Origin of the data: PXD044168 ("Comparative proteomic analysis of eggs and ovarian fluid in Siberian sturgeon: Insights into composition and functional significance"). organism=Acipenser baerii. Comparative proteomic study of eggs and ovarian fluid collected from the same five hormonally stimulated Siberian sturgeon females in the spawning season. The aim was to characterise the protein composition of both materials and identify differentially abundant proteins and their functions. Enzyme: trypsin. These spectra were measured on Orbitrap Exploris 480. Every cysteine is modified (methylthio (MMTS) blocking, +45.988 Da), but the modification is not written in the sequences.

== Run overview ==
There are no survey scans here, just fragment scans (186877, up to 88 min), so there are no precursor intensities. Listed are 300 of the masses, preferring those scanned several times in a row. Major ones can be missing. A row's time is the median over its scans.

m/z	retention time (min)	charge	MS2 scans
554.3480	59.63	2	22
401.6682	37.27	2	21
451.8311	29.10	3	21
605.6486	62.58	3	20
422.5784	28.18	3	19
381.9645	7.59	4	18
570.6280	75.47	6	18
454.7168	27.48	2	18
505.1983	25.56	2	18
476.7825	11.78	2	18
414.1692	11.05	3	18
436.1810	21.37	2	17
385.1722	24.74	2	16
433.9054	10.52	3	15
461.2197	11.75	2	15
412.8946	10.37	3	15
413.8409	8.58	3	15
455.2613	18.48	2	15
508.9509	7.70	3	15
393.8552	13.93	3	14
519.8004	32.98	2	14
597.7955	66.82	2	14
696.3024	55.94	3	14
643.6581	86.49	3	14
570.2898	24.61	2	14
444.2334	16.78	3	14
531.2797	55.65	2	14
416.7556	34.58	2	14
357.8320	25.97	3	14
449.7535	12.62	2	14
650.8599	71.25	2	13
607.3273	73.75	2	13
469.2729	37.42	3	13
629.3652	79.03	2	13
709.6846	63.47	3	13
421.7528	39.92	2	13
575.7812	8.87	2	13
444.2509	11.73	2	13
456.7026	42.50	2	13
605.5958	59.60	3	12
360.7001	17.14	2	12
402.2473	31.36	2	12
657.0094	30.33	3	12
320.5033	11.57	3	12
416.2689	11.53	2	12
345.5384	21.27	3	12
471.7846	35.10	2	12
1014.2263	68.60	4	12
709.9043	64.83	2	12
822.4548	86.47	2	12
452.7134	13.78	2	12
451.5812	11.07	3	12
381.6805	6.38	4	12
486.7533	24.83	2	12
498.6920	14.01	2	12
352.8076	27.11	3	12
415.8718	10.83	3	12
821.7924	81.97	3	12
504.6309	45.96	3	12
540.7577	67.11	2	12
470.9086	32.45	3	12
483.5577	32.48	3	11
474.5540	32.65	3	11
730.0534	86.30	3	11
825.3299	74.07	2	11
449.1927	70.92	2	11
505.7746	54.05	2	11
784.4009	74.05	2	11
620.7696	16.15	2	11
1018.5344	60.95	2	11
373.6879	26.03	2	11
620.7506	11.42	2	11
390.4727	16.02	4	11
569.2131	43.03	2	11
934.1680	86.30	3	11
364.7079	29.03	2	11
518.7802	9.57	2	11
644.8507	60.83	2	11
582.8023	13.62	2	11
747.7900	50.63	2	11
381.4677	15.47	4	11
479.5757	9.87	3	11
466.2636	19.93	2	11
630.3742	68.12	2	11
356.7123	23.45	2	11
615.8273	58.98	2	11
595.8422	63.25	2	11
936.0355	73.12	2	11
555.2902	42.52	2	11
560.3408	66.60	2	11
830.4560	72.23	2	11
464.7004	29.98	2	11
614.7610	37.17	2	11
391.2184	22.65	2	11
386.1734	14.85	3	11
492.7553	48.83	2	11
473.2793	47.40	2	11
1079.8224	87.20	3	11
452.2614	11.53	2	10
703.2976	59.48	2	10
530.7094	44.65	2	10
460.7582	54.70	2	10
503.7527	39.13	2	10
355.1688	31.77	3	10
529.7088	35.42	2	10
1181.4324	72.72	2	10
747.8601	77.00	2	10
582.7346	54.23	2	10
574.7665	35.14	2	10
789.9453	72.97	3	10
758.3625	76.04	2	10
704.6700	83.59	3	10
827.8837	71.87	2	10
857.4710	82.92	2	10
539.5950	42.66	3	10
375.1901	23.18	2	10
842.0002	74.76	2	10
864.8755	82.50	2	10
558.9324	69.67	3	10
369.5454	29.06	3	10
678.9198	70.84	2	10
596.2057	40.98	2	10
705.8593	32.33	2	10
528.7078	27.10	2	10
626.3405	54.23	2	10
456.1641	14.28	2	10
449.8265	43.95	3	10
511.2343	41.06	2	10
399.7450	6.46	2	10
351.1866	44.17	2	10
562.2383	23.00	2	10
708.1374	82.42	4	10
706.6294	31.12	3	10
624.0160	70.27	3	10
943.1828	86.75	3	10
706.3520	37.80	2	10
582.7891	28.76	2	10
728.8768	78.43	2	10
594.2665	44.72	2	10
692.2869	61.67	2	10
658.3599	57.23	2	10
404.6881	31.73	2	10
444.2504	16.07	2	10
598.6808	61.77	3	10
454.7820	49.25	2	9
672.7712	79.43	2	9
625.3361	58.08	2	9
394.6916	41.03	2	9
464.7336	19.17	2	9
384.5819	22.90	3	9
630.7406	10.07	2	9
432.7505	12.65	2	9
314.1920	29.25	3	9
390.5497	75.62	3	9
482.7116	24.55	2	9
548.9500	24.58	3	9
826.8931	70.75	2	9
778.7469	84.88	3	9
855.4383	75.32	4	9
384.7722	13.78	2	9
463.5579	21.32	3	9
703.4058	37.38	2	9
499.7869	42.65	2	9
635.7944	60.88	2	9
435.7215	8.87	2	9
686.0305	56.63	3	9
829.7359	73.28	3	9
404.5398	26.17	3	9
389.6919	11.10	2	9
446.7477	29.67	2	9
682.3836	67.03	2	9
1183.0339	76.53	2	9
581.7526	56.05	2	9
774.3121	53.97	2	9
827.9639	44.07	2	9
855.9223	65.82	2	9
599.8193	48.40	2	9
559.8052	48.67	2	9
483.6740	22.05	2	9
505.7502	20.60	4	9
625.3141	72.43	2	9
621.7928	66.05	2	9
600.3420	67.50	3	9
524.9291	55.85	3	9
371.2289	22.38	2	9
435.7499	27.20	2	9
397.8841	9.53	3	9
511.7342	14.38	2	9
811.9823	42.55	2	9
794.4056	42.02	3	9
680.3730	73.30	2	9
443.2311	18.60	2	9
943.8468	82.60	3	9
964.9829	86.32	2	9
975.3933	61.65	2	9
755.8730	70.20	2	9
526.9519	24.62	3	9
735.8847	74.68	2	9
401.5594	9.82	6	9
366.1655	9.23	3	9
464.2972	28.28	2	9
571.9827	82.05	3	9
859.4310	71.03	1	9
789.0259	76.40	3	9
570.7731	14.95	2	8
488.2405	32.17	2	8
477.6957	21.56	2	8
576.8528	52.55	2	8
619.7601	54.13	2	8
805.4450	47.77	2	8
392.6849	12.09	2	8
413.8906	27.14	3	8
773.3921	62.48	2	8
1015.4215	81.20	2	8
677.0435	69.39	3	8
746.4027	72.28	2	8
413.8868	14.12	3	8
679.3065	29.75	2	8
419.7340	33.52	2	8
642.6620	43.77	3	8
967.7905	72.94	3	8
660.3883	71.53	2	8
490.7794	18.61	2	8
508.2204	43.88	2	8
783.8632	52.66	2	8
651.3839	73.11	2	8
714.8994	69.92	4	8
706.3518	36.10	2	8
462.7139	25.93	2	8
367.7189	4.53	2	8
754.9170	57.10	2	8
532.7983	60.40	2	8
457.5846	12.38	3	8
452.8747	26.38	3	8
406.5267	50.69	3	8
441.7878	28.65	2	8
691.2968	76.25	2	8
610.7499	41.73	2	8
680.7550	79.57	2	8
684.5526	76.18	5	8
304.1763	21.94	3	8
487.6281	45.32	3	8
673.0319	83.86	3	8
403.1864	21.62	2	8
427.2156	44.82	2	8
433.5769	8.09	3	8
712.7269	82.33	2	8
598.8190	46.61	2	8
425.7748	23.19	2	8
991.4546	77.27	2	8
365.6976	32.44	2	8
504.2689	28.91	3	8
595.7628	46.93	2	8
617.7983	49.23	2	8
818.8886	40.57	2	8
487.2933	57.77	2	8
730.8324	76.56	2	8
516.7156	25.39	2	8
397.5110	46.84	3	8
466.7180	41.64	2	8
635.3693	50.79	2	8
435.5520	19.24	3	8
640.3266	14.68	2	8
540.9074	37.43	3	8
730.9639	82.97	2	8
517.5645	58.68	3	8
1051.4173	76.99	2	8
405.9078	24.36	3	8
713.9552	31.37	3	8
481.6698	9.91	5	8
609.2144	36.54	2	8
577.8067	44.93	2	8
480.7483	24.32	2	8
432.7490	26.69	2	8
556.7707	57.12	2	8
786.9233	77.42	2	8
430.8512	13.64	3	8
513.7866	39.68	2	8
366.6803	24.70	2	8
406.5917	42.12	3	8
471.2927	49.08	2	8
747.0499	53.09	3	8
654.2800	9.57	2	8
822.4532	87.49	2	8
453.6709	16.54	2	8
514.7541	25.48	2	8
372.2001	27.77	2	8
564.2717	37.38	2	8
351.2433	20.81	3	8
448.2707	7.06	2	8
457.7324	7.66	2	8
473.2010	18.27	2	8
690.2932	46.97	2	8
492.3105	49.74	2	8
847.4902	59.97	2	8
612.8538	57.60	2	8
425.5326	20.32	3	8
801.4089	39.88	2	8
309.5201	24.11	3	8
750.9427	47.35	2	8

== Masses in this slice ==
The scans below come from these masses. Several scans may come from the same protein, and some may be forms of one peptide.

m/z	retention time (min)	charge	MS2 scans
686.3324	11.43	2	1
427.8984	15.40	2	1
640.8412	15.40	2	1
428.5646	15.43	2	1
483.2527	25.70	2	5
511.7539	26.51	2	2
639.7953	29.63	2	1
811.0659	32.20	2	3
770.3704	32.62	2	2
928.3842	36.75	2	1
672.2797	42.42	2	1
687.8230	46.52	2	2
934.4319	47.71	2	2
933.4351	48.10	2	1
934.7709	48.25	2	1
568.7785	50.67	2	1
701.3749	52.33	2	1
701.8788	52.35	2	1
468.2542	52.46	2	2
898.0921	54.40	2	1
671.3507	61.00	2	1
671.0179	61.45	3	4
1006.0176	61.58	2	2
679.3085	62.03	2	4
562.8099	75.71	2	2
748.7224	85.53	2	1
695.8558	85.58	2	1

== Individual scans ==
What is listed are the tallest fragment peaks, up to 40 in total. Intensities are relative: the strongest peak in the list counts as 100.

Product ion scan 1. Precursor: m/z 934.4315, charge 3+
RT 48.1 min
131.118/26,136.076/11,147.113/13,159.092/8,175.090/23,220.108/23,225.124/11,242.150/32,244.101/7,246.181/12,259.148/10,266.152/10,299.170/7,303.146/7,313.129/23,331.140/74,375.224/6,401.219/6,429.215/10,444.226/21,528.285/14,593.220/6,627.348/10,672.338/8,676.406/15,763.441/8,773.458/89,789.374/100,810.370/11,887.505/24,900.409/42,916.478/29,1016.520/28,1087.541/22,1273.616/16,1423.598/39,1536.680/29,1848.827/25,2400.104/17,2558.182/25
Call: LQGTWNEMGDKYN(+0.98)NMENPPAYVVK with an M+2 precursor - 0.30; else LQGTWNEMGDKYNN(+0.98)MENPPAYVVK with an M+2 precursor - 0.25; else LQGTWN(+0.98)EMGDKYNNMENPPAYVVK with an M+2 precursor - 0.25
Labelled peaks for the leading candidate: 136.076 is immonium Y, 147.113 is y1+, 159.092 is immonium W, 225.124 is b2-NH3+, 242.150 is b2+, 246.181 is y2+, 266.152 is int(PPA), 299.170 is b3+, 429.215 is int(PPAY), 528.285 is int(PPAYV), 627.348 is int(PPAYVV), 676.406 is y6+, 773.458 is y7+, 887.505 is y8+, 2400.104 is y20+, 2558.182 is y22+

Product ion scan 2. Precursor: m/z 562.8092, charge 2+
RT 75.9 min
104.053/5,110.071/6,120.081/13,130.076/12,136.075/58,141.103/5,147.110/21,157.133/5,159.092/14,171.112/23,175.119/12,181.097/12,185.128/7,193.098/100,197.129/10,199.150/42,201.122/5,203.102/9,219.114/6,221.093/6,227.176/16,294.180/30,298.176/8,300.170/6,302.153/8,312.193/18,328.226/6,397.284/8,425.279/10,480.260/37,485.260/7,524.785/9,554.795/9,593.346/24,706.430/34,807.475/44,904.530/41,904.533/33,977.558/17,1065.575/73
Call: GYPTLLWFK - 0.50; else GYPTLIWFK - 0.50
The sequence fits with Ile and with Leu.
Labelled peaks for the leading candidate: 120.081 is immonium F, 136.075 is immonium Y, 159.092 is immonium W, 193.098 is a2+, 221.093 is b2+, 227.176 is int(LL), 294.180 is y2+, 300.170 is int(LW), 312.193 is int(PTL), 328.226 is int(TLL), 425.279 is int(PTLL), 480.260 is y3+, 593.346 is y4+, 706.430 is y5+, 807.475 is y6+, 904.530 is y7+

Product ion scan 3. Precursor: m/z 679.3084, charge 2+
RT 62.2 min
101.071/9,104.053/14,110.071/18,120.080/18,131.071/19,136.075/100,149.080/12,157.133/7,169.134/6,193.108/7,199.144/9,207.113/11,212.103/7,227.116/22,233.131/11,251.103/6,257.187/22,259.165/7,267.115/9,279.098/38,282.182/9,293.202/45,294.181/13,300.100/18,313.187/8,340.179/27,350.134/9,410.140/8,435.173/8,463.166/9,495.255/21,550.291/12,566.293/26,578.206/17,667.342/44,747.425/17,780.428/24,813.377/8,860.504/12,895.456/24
Call: (-17.03)-QGMYDLTASNFK - 0.99
Labelled peaks: 101.071 is immonium Q, 104.053 is immonium M, 120.080 is immonium F, 136.075 is immonium Y, 251.103 is int(YD-CO), 279.098 is int(YD), 294.181 is y2+, 300.100 is b3+, 410.140 is int(MYD), 435.173 is a4+, 463.166 is b4+, 495.255 is y4+, 566.293 is y5+, 667.342 is y6+, 780.428 is y7+, 895.456 is y8+

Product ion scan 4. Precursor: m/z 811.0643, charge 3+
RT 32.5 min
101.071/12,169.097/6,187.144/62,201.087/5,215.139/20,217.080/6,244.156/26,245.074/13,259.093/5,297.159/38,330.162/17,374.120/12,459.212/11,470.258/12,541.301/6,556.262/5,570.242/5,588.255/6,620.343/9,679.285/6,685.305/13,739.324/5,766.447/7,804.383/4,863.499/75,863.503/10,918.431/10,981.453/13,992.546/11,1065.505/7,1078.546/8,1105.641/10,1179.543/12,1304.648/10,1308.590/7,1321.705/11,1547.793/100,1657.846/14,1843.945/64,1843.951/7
Call: TLDEEPAQPESELEPPKAPEPK - 0.99
Labelled peaks: 101.071 is immonium Q, 169.097 is int(PA), 187.144 is a2+, 215.139 is b2+, 259.093 is int(EE), 297.159 is int(PAQ), 330.162 is b3+, 374.120 is int(DEE), 459.212 is b4+, 470.258 is y4+, 541.301 is y5+, 556.262 is int(PESEL), 570.242 is b5-H2O+, 588.255 is b5+, 620.343 is int(PPKAPE), 685.305 is b6+, 766.447 is y7+, 863.499 is y8+, 981.453 is b9+, 992.546 is y9+, 1105.641 is y10+, 1321.705 is y12+, 1547.793 is y14+, 1657.846 is y15-H2O+, 1843.945 is y17+

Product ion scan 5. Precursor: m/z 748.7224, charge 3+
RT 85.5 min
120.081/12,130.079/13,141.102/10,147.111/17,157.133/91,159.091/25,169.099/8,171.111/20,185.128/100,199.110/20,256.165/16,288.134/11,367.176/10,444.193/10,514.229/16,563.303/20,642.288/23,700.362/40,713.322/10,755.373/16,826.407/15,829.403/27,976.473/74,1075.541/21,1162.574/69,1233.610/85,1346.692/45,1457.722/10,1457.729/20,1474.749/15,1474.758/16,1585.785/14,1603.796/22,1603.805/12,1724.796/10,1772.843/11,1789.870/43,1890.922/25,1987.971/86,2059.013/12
Call: ALAPTWEQLASVFEHSETVK with an M+1 precursor - 0.90
Labelled peaks: 120.081 is immonium F, 147.111 is y1+, 157.133 is a2+, 159.091 is immonium W, 171.111 is int(PT-CO), 185.128 is b2+, 199.110 is int(PT), 256.165 is b3+, 288.134 is int(TW), 514.229 is int(PTWE), 563.303 is y5+, 642.288 is int(PTWEQ), 700.362 is y6+, 755.373 is int(PTWEQL), 829.403 is y7+, 976.473 is y8+, 1075.541 is y9+, 1162.574 is y10+, 1233.610 is y11+, 1346.692 is y12+, 1457.729 is y13-NH3+, 1474.758 is y13+, 1585.785 is y14-H2O+, 1603.796 is y14+, 1772.843 is y15-NH3+, 1789.870 is y15+, 1890.922 is y16+, 1987.971 is y17+, 2059.013 is y18+

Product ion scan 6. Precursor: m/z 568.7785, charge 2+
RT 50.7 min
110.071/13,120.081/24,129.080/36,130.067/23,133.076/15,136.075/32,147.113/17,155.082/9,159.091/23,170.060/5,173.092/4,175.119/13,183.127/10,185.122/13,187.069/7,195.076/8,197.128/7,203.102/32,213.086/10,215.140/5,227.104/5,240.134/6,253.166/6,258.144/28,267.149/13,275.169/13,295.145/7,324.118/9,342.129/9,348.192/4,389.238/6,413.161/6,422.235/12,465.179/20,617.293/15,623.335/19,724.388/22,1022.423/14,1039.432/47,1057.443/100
Call: (-17.03)-QTEATSFLEK - 0.99
Labelled peaks: 120.081 is immonium F, 147.113 is y1+, 195.076 is b2-H2O+, 213.086 is b2+, 258.144 is y2-H2O+, 324.118 is b3-H2O+, 342.129 is b3+, 348.192 is int(SFL), 389.238 is y3+, 413.161 is b4+, 623.335 is y5+, 724.388 is y6+

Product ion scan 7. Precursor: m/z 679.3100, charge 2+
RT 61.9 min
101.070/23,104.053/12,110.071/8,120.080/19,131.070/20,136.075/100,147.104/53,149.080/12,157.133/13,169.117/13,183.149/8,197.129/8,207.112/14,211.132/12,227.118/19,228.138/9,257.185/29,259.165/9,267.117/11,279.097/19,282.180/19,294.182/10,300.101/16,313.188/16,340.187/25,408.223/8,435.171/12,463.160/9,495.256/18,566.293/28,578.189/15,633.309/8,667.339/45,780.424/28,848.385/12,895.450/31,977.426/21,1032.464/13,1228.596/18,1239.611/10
The same precursor as scan 3 and at about the same time. Recurring here: that scan's b3+, b4+, y2+, y4+, y5+, y6+, y7+ and y8+.
Call: (-17.03)-QGMYDLTASNFK - 0.99
Labelled peaks: 101.070 is immonium Q, 104.053 is immonium M, 120.080 is immonium F, 136.075 is immonium Y, 279.097 is int(YD), 294.182 is y2+, 300.101 is b3+, 408.223 is y3+, 435.171 is a4+, 463.160 is b4+, 495.256 is y4+, 566.293 is y5+, 578.189 is b5+, 667.339 is y6+, 780.424 is y7+, 895.450 is y8+

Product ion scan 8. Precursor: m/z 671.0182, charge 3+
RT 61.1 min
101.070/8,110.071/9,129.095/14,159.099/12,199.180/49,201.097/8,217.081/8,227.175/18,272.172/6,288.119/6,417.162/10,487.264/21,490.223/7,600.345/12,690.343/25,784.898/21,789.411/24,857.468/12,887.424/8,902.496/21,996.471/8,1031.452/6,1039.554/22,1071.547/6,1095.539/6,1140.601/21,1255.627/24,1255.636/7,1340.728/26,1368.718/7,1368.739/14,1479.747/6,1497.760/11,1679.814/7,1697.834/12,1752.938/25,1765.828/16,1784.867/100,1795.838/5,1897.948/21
Call: ILSEAEIDTHLVSLAERD - 0.99
Labelled peaks: 110.071 is immonium H, 199.180 is a2+, 217.081 is int(SE), 227.175 is b2+, 288.119 is int(SEA), 417.162 is int(SEAE), 490.223 is y4+, 690.343 is y6+, 784.898 is y14++, 789.411 is y7+, 902.496 is y8+, 1039.554 is y9+, 1140.601 is y10+, 1255.627 is y11+, 1368.718 is y12+, 1479.747 is y13-H2O+, 1497.760 is y13+, 1679.814 is y15-H2O+, 1697.834 is y15+, 1784.867 is y16+, 1897.948 is y17+

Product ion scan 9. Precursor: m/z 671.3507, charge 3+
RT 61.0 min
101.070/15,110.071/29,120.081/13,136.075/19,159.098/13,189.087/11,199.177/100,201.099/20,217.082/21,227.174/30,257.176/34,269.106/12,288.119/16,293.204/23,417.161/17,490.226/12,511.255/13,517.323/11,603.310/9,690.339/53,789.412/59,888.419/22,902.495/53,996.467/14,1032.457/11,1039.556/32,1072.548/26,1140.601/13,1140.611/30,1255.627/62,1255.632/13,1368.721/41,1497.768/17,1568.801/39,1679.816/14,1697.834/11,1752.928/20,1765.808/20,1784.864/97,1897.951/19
Call: ILSEAEIDTHLVSLAERD with an M+1 precursor - 0.99
Labelled peaks: 110.071 is immonium H, 189.087 is int(SE-CO), 217.082 is int(SE), 227.174 is b2+, 288.119 is int(SEA), 417.161 is int(SEAE), 490.226 is y4+, 603.310 is y5+, 690.339 is y6+, 789.412 is y7+, 902.495 is y8+, 1039.556 is y9+, 1140.601 is y10+, 1255.627 is y11+, 1368.721 is y12+, 1497.768 is y13+, 1568.801 is y14+, 1679.816 is y15-H2O+, 1697.834 is y15+, 1784.864 is y16+, 1897.951 is y17+

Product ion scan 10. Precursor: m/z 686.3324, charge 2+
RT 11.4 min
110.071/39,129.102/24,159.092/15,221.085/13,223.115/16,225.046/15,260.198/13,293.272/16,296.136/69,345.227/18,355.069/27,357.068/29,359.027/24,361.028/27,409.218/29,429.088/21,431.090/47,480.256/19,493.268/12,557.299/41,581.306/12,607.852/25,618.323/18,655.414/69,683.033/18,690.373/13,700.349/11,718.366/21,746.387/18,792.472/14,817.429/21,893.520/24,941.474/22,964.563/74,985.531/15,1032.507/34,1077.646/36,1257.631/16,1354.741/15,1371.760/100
Call: NPQNTAQSADGLR - 0.90
Labelled peaks: 345.227 is y3+, 409.218 is y8++, 618.323 is y6+, 746.387 is y7+, 817.429 is y8+, 1032.507 is y10+, 1257.631 is y12+

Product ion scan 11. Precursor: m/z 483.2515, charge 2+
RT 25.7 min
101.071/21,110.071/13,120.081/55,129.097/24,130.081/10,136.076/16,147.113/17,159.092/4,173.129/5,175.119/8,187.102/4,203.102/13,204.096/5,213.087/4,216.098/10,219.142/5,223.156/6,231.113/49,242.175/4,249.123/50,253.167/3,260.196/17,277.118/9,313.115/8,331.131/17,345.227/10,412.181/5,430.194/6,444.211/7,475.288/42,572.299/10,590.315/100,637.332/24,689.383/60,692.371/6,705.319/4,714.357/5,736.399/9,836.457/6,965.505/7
Call: EFVDSQLK - 0.99
Labelled peaks: 101.071 is immonium Q, 120.081 is immonium F, 147.113 is y1+, 216.098 is int(SQ), 249.123 is a2+, 260.196 is y2+, 277.118 is b2+, 430.194 is int(VDSQ), 444.211 is int(DSQL), 475.288 is y4+, 572.299 is y5-H2O+, 590.315 is y5+, 689.383 is y6+, 836.457 is y7+

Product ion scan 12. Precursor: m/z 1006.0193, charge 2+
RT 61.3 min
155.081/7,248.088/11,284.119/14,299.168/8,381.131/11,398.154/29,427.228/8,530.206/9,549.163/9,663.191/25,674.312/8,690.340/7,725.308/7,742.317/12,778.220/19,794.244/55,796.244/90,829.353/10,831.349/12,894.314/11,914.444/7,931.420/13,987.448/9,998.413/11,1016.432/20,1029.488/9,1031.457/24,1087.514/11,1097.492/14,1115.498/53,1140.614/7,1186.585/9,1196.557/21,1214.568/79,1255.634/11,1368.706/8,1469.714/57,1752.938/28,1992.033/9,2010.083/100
Same neutral mass as scan 8, at another charge and at about the same time. The peaks in common include scan 8's y6+, y10+, y11+ and y12+.
Call: ILSEAEIDTHLVSLAERD - 0.60
Labelled peaks: 690.340 is y6+, 1140.614 is y10+, 1255.634 is y11+, 1368.706 is y12+

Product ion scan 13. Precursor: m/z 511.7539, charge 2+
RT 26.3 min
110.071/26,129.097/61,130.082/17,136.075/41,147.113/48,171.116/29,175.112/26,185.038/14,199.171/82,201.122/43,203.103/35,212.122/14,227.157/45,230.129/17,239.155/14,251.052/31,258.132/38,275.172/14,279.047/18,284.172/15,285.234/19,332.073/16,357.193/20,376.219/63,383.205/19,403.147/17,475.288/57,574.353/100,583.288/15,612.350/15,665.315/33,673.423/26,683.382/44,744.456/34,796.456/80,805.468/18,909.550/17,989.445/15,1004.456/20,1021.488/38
Call: ECAVVVTQK - 0.99
Labelled peaks: 147.113 is y1+, 251.052 is a2+, 275.172 is y2+, 279.047 is b2+, 332.073 is b3-H2O+, 376.219 is y3+, 475.288 is y4+, 574.353 is y5+, 673.423 is y6+, 744.456 is y7+

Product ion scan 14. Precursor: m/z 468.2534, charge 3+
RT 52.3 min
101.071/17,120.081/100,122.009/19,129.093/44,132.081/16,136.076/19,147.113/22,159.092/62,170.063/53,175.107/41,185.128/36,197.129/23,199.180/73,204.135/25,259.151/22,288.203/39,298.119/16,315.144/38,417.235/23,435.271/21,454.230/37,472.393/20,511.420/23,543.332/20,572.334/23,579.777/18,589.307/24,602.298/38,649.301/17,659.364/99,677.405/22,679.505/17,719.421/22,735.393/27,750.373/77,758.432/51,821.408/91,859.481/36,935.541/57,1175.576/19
Call: LLDSNTVSHLFR with an M+1 precursor - 0.98
Labelled peaks: 120.081 is immonium F, 199.180 is a2+, 435.271 is y3+, 572.334 is y4+, 579.777 is y10-NH3++, 659.364 is y5+, 758.432 is y6+, 859.481 is y7+, 1175.576 is y10+

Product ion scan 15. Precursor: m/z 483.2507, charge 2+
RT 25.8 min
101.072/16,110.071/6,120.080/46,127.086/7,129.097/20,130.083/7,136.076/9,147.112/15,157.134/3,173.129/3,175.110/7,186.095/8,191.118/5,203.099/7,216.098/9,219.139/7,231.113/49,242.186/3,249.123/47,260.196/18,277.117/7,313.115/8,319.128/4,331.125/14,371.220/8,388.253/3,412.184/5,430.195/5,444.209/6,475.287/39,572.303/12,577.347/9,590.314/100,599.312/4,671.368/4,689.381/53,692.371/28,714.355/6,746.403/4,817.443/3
Same precursor as scan 11 and at about the same time. Recurring here: that scan's b2+, y1+, y2+, y4+, y5+ and y6+.
Call: EFVDSQLK - 0.99
Labelled peaks: 101.072 is immonium Q, 120.080 is immonium F, 147.112 is y1+, 216.098 is int(SQ), 242.186 is y2-H2O+, 249.123 is a2+, 260.196 is y2+, 277.117 is b2+, 313.115 is int(DSQ-H2O), 331.125 is int(DSQ), 388.253 is y3+, 430.195 is int(VDSQ), 444.209 is int(DSQL), 475.287 is y4+, 572.303 is y5-H2O+, 590.314 is y5+, 671.368 is y6-H2O+, 689.381 is y6+

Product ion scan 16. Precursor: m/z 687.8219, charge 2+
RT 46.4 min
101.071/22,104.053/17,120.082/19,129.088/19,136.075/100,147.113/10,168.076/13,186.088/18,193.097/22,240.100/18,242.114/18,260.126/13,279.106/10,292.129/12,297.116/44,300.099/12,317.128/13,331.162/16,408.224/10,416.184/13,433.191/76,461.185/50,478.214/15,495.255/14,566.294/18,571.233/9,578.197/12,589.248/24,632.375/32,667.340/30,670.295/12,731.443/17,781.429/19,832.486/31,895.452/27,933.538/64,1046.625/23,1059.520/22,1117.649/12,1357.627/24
Against scan 7, this peptide measures about 17.02 Da heavier. The peaks in common include scan 7's y3+, y4+, y5+, y6+ and y8+. Shifted by that mass: scan 7's b3+ to 317.128.
Call: QGMYDLTASNFK - 0.99
Labelled peaks: 101.071 is a1+, 104.053 is immonium M, 120.082 is immonium F, 136.075 is immonium Y, 147.113 is y1+, 168.076 is b2-H2O+, 186.088 is b2+, 242.114 is int(TAS-H2O), 260.126 is int(TAS), 300.099 is b3-NH3+, 317.128 is b3+, 408.224 is y3+, 495.255 is y4+, 566.294 is y5+, 578.197 is b5-NH3+, 667.340 is y6+, 895.452 is y8+

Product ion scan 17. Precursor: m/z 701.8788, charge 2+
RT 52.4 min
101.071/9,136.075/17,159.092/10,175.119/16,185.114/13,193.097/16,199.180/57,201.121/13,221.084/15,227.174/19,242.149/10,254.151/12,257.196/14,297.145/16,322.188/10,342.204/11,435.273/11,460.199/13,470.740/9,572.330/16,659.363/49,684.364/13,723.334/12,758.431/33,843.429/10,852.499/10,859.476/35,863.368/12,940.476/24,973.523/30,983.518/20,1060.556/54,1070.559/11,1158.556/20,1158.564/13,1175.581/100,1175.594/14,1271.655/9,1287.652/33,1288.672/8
Call: LLDSNTVSHLFR with an M+1 precursor - 0.99
Labelled peaks: 175.119 is y1+, 199.180 is a2+, 227.174 is b2+, 322.188 is y2+, 342.204 is b3+, 435.273 is y3+, 572.330 is y4+, 659.363 is y5+, 758.431 is y6+, 859.476 is y7+, 973.523 is y8+, 1060.556 is y9+, 1158.556 is y10-NH3+, 1175.581 is y10+, 1288.672 is y11+

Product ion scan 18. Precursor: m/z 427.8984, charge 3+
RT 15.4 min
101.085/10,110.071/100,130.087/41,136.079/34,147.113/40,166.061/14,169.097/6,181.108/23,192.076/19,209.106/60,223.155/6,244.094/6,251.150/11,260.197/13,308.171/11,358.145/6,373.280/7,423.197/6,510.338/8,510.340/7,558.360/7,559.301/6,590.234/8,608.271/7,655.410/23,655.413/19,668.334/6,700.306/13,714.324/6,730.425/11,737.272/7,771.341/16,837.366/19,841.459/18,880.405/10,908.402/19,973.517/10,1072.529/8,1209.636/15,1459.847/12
Call: AHVDQGYHLIK with an M+1 precursor - 0.99
Labelled peaks: 110.071 is immonium H, 130.087 is y1-NH3+, 147.113 is y1+, 181.108 is a2+, 209.106 is b2+, 223.155 is int(HL-CO), 244.094 is int(DQ), 251.150 is int(HL), 260.197 is y2+, 308.171 is b3+, 373.280 is y3+, 423.197 is b4+, 510.340 is y4+, 730.425 is y6+, 771.341 is b7+, 841.459 is y7-NH3+, 880.405 is a8+, 908.402 is b8+, 973.517 is y8+, 1209.636 is y10+

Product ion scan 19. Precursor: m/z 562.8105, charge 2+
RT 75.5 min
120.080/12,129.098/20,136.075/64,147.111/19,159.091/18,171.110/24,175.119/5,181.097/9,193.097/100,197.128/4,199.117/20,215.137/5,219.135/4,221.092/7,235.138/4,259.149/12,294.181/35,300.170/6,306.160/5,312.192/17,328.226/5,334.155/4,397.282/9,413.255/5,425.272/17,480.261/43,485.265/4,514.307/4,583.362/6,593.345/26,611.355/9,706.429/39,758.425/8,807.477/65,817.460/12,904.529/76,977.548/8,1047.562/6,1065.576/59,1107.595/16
Call: GYPTLLWFK - 0.50; else GYPTLIWFK - 0.50
The sequence fits with Ile and with Leu.
Labelled peaks for the leading candidate: 120.080 is immonium F, 136.075 is immonium Y, 147.111 is y1+, 159.091 is immonium W, 193.097 is a2+, 197.128 is int(TL-H2O), 215.137 is int(TL), 221.092 is b2+, 294.181 is y2+, 300.170 is int(LW), 306.160 is int(WF-CO), 312.192 is int(PTL), 334.155 is int(WF), 413.255 is int(LLW), 480.261 is y3+, 593.345 is y4+, 611.355 is int(PTLLW), 706.429 is y5+, 758.425 is int(PTLLWF), 807.477 is y6+, 904.529 is y7+

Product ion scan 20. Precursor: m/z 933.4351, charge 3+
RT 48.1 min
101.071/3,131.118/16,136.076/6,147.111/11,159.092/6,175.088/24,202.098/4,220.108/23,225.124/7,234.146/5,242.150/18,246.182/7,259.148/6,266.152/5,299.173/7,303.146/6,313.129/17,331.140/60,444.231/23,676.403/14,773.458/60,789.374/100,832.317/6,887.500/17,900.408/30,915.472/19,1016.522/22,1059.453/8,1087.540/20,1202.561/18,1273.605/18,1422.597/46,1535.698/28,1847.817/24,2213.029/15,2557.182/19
Call: LQGTWNEMGDKYNNMENPPAYVVK - 0.90
Labelled peaks: 101.071 is immonium Q, 136.076 is immonium Y, 147.111 is y1+, 159.092 is immonium W, 225.124 is b2-NH3+, 242.150 is b2+, 246.182 is y2+, 266.152 is int(PPA), 299.173 is b3+, 676.403 is y6+, 773.458 is y7+, 887.500 is y8+, 2213.029 is y19+, 2557.182 is y22+

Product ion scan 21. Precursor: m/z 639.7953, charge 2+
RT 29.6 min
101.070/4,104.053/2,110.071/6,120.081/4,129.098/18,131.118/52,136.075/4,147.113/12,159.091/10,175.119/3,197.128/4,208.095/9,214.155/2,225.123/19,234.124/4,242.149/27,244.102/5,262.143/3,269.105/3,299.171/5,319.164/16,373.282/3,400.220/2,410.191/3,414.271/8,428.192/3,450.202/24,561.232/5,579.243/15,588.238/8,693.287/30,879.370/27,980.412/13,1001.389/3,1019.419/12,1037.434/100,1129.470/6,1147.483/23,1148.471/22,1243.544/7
Against scan 20, the neutral mass is about 1519.71 Da lighter. The peaks in common include that scan's b2+, b3+ and y1+.
Call: LQGTWNEMGDK - 0.99
Labelled peaks: 101.070 is immonium Q, 104.053 is immonium M, 147.113 is y1+, 159.091 is immonium W, 214.155 is a2+, 225.123 is b2-NH3+, 242.149 is b2+, 299.171 is b3+, 319.164 is y3+, 400.220 is b4+, 450.202 is y4+, 561.232 is y5-H2O+, 579.243 is y5+, 693.287 is y6+, 879.370 is y7+, 980.412 is y8+, 1019.419 is y9-H2O+, 1037.434 is y9+, 1147.483 is y10-H2O+, 1148.471 is y10-NH3+

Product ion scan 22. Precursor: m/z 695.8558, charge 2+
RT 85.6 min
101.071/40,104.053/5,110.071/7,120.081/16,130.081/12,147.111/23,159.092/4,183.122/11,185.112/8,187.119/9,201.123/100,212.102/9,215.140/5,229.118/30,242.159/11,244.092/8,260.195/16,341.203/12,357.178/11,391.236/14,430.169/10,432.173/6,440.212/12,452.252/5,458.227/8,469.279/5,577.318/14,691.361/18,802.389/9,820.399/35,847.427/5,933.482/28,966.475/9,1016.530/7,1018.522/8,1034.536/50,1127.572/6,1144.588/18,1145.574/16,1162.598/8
Call: DLQTLENWMLK - 0.99
Labelled peaks: 101.071 is immonium Q, 104.053 is immonium M, 147.111 is y1+, 159.092 is immonium W, 201.123 is a2+, 215.140 is int(TL), 229.118 is b2+, 244.092 is int(EN), 260.195 is y2+, 357.178 is b3+, 391.236 is y3+, 430.169 is int(ENW), 432.173 is int(NWM), 440.212 is b4-H2O+, 458.227 is b4+, 577.318 is y4+, 691.361 is y5+, 802.389 is y6-H2O+, 820.399 is y6+, 933.482 is y7+, 1016.530 is y8-H2O+, 1034.536 is y8+, 1144.588 is y9-H2O+, 1145.574 is y9-NH3+, 1162.598 is y9+

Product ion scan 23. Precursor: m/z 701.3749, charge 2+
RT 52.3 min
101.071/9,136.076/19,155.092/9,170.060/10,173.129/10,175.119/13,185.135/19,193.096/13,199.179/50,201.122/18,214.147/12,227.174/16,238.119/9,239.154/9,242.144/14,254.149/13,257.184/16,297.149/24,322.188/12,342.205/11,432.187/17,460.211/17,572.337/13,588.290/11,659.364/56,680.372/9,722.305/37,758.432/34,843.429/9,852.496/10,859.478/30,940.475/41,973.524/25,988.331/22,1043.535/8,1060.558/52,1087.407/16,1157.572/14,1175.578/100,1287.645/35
Call: LLDSNTVSHLFR - 0.99
Labelled peaks: 173.129 is int(TV-CO), 175.119 is y1+, 199.179 is a2+, 201.122 is int(TV), 227.174 is b2+, 322.188 is y2+, 342.205 is b3+, 572.337 is y4+, 588.290 is y10++, 659.364 is y5+, 758.432 is y6+, 859.478 is y7+, 973.524 is y8+, 1043.535 is y9-NH3+, 1060.558 is y9+, 1157.572 is y10-H2O+, 1175.578 is y10+

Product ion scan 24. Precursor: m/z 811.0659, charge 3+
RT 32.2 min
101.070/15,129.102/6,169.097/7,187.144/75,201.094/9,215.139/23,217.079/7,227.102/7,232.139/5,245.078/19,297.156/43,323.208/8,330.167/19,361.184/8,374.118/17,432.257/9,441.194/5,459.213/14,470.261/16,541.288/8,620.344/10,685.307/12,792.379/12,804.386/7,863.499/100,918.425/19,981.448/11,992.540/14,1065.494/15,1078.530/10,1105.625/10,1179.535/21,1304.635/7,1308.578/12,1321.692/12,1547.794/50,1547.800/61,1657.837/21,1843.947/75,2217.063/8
Same precursor as scan 4 and at about the same time. Recurring here: that scan's b9+, y4+, y8+, y9+, y10+, y12+, y14+ and y17+.
Call: TLDEEPAQPESELEPPKAPEPK - 0.99
Labelled peaks: 101.070 is immonium Q, 129.102 is y1-H2O+, 169.097 is int(PA), 187.144 is a2+, 215.139 is b2+, 227.102 is int(EP), 245.078 is int(DE), 297.156 is int(PAQ), 323.208 is int(PPK), 330.167 is b3+, 374.118 is int(DEE), 432.257 is y8++, 441.194 is b4-H2O+, 459.213 is b4+, 470.261 is y4+, 620.344 is int(PPKAPE), 685.307 is b6+, 863.499 is y8+, 981.448 is b9+, 992.540 is y9+, 1105.625 is y10+, 1308.578 is b12-H2O+, 1321.692 is y12+, 1547.794 is y14+, 1657.837 is y15-H2O+, 1843.947 is y17+, 2217.063 is y20+

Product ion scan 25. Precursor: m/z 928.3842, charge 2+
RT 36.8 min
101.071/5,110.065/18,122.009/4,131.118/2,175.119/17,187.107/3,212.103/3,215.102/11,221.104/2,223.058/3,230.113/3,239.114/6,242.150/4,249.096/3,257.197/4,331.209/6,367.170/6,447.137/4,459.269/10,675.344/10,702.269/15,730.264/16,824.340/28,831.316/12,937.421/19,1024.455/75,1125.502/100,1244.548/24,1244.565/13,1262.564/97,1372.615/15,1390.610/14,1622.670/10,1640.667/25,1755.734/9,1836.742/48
Call: VDCTQHTSLCSEQGVR with an M+1 precursor - 0.99
Labelled peaks: 101.071 is immonium Q, 175.119 is y1+, 187.107 is a2+, 212.103 is int(TQ-H2O), 215.102 is b2+, 221.104 is int(HT-H2O), 230.113 is int(TQ), 239.114 is int(HT), 331.209 is y3+, 367.170 is int(TQH), 447.137 is b4-H2O+, 459.269 is y4+, 675.344 is y6+, 702.269 is a6+, 730.264 is b6+, 824.340 is y7+, 831.316 is b7+, 937.421 is y8+, 1024.455 is y9+, 1125.502 is y10+, 1244.548 is y11-H2O+, 1262.564 is y11+, 1372.615 is y12-H2O+, 1390.610 is y12+, 1622.670 is y14-H2O+, 1640.667 is y14+

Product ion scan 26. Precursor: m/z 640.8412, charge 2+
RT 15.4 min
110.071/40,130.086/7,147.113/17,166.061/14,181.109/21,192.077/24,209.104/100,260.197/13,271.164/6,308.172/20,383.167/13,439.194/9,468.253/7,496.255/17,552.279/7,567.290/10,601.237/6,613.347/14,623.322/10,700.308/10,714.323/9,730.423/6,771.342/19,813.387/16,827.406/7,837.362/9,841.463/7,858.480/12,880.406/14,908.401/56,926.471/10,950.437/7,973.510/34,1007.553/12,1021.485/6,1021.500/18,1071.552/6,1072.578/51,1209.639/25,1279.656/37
Call: AHVDQGYHLIK - 0.99
Labelled peaks: 110.071 is immonium H, 130.086 is y1-NH3+, 147.113 is y1+, 181.109 is a2+, 209.104 is b2+, 260.197 is y2+, 308.172 is b3+, 730.423 is y6+, 771.342 is b7+, 841.463 is y7-NH3+, 858.480 is y7+, 880.406 is a8+, 908.401 is b8+, 973.510 is y8+, 1021.485 is b9+, 1072.578 is y9+, 1209.639 is y10+

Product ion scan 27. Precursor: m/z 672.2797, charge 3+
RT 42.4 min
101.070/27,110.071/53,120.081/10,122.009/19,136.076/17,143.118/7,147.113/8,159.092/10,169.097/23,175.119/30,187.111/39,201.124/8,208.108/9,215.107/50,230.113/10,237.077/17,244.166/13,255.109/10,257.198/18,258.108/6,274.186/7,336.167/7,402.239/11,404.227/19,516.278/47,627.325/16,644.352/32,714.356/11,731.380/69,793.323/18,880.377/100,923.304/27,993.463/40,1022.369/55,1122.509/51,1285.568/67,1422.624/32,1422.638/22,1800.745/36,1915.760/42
Call: VDCTQHYEICSQNQVR - 0.99
Labelled peaks: 101.070 is immonium Q, 110.071 is immonium H, 136.076 is immonium Y, 175.119 is y1+, 187.111 is a2+, 230.113 is int(TQ), 274.186 is y2+, 627.325 is y5-NH3+, 644.352 is y5+, 714.356 is y6-NH3+, 731.380 is y6+, 880.377 is y7+, 993.463 is y8+, 1022.369 is b8+, 1122.509 is y9+, 1285.568 is y10+, 1422.624 is y11+, 1800.745 is y14+, 1915.760 is y15+

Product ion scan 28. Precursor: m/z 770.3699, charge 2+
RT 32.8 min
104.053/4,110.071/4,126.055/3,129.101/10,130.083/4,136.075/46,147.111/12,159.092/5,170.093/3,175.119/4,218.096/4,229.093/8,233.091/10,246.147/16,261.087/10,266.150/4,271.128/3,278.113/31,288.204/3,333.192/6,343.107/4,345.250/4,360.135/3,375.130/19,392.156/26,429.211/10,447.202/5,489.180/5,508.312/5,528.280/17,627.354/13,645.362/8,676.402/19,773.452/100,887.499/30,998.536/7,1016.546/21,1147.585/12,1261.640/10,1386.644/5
Call: YNNMENPPAYVVK with an M+1 precursor - 0.99
Labelled peaks: 104.053 is immonium M, 129.101 is y1-H2O+, 136.075 is immonium Y, 147.111 is y1+, 229.093 is int(NN), 261.087 is b2-NH3+, 266.150 is int(PPA), 278.113 is b2+, 345.250 is y3+, 360.135 is int(NNM), 375.130 is b3-NH3+, 392.156 is b3+, 429.211 is int(PPAY), 508.312 is y4+, 528.280 is int(PPAYV), 627.354 is int(PPAYVV), 676.402 is y6+, 773.452 is y7+, 887.499 is y8+, 998.536 is y9-H2O+, 1016.546 is y9+, 1147.585 is y10+

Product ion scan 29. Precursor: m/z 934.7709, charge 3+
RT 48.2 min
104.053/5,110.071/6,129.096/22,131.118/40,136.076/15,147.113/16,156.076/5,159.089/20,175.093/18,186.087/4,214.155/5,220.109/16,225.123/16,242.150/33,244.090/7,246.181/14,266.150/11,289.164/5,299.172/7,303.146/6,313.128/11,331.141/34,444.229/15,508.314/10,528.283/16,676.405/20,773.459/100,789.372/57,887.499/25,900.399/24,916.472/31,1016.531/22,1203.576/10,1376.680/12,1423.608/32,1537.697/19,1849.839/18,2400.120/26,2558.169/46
Call: LQGTWNEMGDKYNNM(+15.99)ETPPAYVVK with an M+1 precursor - 0.65; else LQGTWNEM(+15.99)GDKYNNMETPPAYVVK with an M+1 precursor - 0.25
Positional isomers that this scan does not fully resolve.
Labelled peaks for the leading candidate: 104.053 is immonium M, 136.076 is immonium Y, 147.113 is y1+, 159.089 is immonium W, 214.155 is a2+, 225.123 is b2-NH3+, 242.150 is b2+, 246.181 is y2+, 266.150 is int(PPA), 299.172 is b3+, 508.314 is y4+, 528.283 is int(PPAYV), 676.405 is y6+, 773.459 is y7+

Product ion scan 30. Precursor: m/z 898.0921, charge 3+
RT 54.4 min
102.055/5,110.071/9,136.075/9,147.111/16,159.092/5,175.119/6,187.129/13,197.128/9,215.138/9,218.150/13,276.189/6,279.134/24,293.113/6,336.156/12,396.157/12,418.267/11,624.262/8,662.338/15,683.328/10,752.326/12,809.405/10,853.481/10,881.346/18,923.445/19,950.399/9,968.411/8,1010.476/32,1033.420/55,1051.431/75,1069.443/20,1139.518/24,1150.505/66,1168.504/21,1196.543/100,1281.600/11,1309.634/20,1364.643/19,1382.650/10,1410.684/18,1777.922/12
Call: EEHVEQESTVLTLGESNFDETVAK with an M+1 precursor - 0.99
Labelled peaks: 102.055 is a1+, 110.071 is immonium H, 147.111 is y1+, 197.128 is int(LT-H2O), 215.138 is int(LT), 218.150 is y2+, 396.157 is b3+, 418.267 is y4+, 624.262 is b5+, 662.338 is y6+, 752.326 is b6+, 809.405 is y7+, 923.445 is y8+, 950.399 is b8-H2O+, 968.411 is b8+, 1010.476 is y9+, 1051.431 is b9-H2O+, 1069.443 is b9+, 1139.518 is y10+, 1150.505 is b10-H2O+, 1168.504 is b10+, 1196.543 is y11+, 1281.600 is b11+, 1309.634 is y12+, 1364.643 is b12-H2O+, 1382.650 is b12+, 1410.684 is y13+

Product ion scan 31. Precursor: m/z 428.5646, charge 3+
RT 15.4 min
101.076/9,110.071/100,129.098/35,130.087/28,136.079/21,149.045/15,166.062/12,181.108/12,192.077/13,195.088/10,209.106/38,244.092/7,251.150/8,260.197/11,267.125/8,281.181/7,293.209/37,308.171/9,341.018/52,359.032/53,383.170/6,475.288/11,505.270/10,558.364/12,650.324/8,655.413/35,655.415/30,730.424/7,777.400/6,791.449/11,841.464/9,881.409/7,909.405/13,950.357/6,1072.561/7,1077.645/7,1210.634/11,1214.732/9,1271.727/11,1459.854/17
Call: AHVDQGYHLIK with an M+3 precursor - 0.70
Labelled peaks: 110.071 is immonium H, 130.087 is y1-NH3+, 181.108 is a2+, 209.106 is b2+, 260.197 is y2+, 267.125 is b5-H2O++, 308.171 is b3+, 730.424 is y6+, 841.464 is y7-NH3+

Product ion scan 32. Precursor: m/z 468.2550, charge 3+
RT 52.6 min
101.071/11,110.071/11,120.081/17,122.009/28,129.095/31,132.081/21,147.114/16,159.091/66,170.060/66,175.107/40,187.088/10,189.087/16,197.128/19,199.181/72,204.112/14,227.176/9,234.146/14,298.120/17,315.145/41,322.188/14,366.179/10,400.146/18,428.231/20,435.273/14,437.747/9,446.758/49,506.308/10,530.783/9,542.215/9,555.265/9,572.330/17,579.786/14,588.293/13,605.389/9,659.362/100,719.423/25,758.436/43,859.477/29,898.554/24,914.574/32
Call: LLDSNTVSHLFR with an M+1 precursor - 0.99
Labelled peaks: 110.071 is immonium H, 120.081 is immonium F, 199.181 is a2+, 227.176 is b2+, 322.188 is y2+, 435.273 is y3+, 530.783 is y9++, 572.330 is y4+, 579.786 is y10-NH3++, 588.293 is y10++, 659.362 is y5+, 758.436 is y6+, 859.477 is y7+

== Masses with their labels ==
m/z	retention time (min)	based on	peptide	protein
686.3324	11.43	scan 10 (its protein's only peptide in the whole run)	NPQNTAQSADGLR	Splicing factor U2AF 35 kDa subunit (A0A444V7A7) (rests on one peptide)
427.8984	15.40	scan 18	AHVDQGYHLIK with an M+1 precursor	TXNDC5
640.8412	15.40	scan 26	AHVDQGYHLIK	TXNDC5
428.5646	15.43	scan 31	AHVDQGYHLIK with an M+3 precursor (uncertain)	TXNDC5, if the peptide is right
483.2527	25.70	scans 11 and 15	EFVDSQLK	TXNDC5
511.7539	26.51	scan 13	ECAVVVTQK	Proteasome subunit alpha type (A0A444URS2)
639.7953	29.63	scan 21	LQGTWNEMGDK	TXNDC5
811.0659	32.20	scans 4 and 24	TLDEEPAQPESELEPPKAPEPK	TXNDC5
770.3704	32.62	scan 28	YNNMENPPAYVVK with an M+1 precursor	a variant or close relative of TXNDC5
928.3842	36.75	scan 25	VDCTQHTSLCSEQGVR with an M+1 precursor	TXNDC5
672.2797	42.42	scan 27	VDCTQHYEICSQNQVR	TXNDC5
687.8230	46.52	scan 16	QGMYDLTASNFK	TXNDC5
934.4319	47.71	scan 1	LQGTWNEMGDKYN(+0.98)NMENPPAYVVK with an M+2 precursor (uncertain)	a variant or close relative of TXNDC5
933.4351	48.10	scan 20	LQGTWNEMGDKYNNMENPPAYVVK	a variant or close relative of TXNDC5
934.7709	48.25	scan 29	LQGTWNEMGDKYNNM(+15.99)ETPPAYVVK with an M+1 precursor (site uncertain)	TXNDC5
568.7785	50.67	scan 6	(-17.03)-QTEATSFLEK	Proteasome subunit alpha type (A0A444URS2)
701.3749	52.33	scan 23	LLDSNTVSHLFR	Proteasome subunit alpha type (A0A444URS2)
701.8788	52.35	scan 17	LLDSNTVSHLFR with an M+1 precursor	Proteasome subunit alpha type (A0A444URS2)
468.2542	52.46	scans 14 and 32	LLDSNTVSHLFR with an M+1 precursor	Proteasome subunit alpha type (A0A444URS2)
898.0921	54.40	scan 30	EEHVEQESTVLTLGESNFDETVAK with an M+1 precursor	a variant or close relative of TXNDC5
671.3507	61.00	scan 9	ILSEAEIDTHLVSLAERD with an M+1 precursor	Proteasome subunit alpha type (A0A444URS2)
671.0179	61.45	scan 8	ILSEAEIDTHLVSLAERD	Proteasome subunit alpha type (A0A444URS2)
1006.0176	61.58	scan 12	ILSEAEIDTHLVSLAERD (uncertain)	Proteasome subunit alpha type (A0A444URS2), if the peptide is right
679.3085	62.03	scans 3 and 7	(-17.03)-QGMYDLTASNFK	TXNDC5
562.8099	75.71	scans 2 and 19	GYPTLLWFK (I or L uncertain)	TXNDC5
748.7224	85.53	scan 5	ALAPTWEQLASVFEHSETVK with an M+1 precursor	TXNDC5
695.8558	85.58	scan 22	DLQTLENWMLK	TXNDC5

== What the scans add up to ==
- Scans 1, 2, 3, 4, 5, 7, 11, 15, 16, 18, 19, 20, 21, 22, 24, 25, 26, 27, 28, 29 and 30: 14 peptides of Thioredoxin domain-containing protein 5 (TXNDC5, A0AAD8GDR2, Acipenser oxyrinchus) or of its close relatives. Scan 31 may belong here too.
- Scans 6, 8, 9, 13, 14, 17, 23 and 32: 4 peptides of Proteasome subunit alpha type (EOD39_21787, A0A444URS2, Acipenser ruthenus). These scans cover residues 46-54, 60-71, 172-181 and 229-246 of its 246 residues. Scan 12 may belong here too.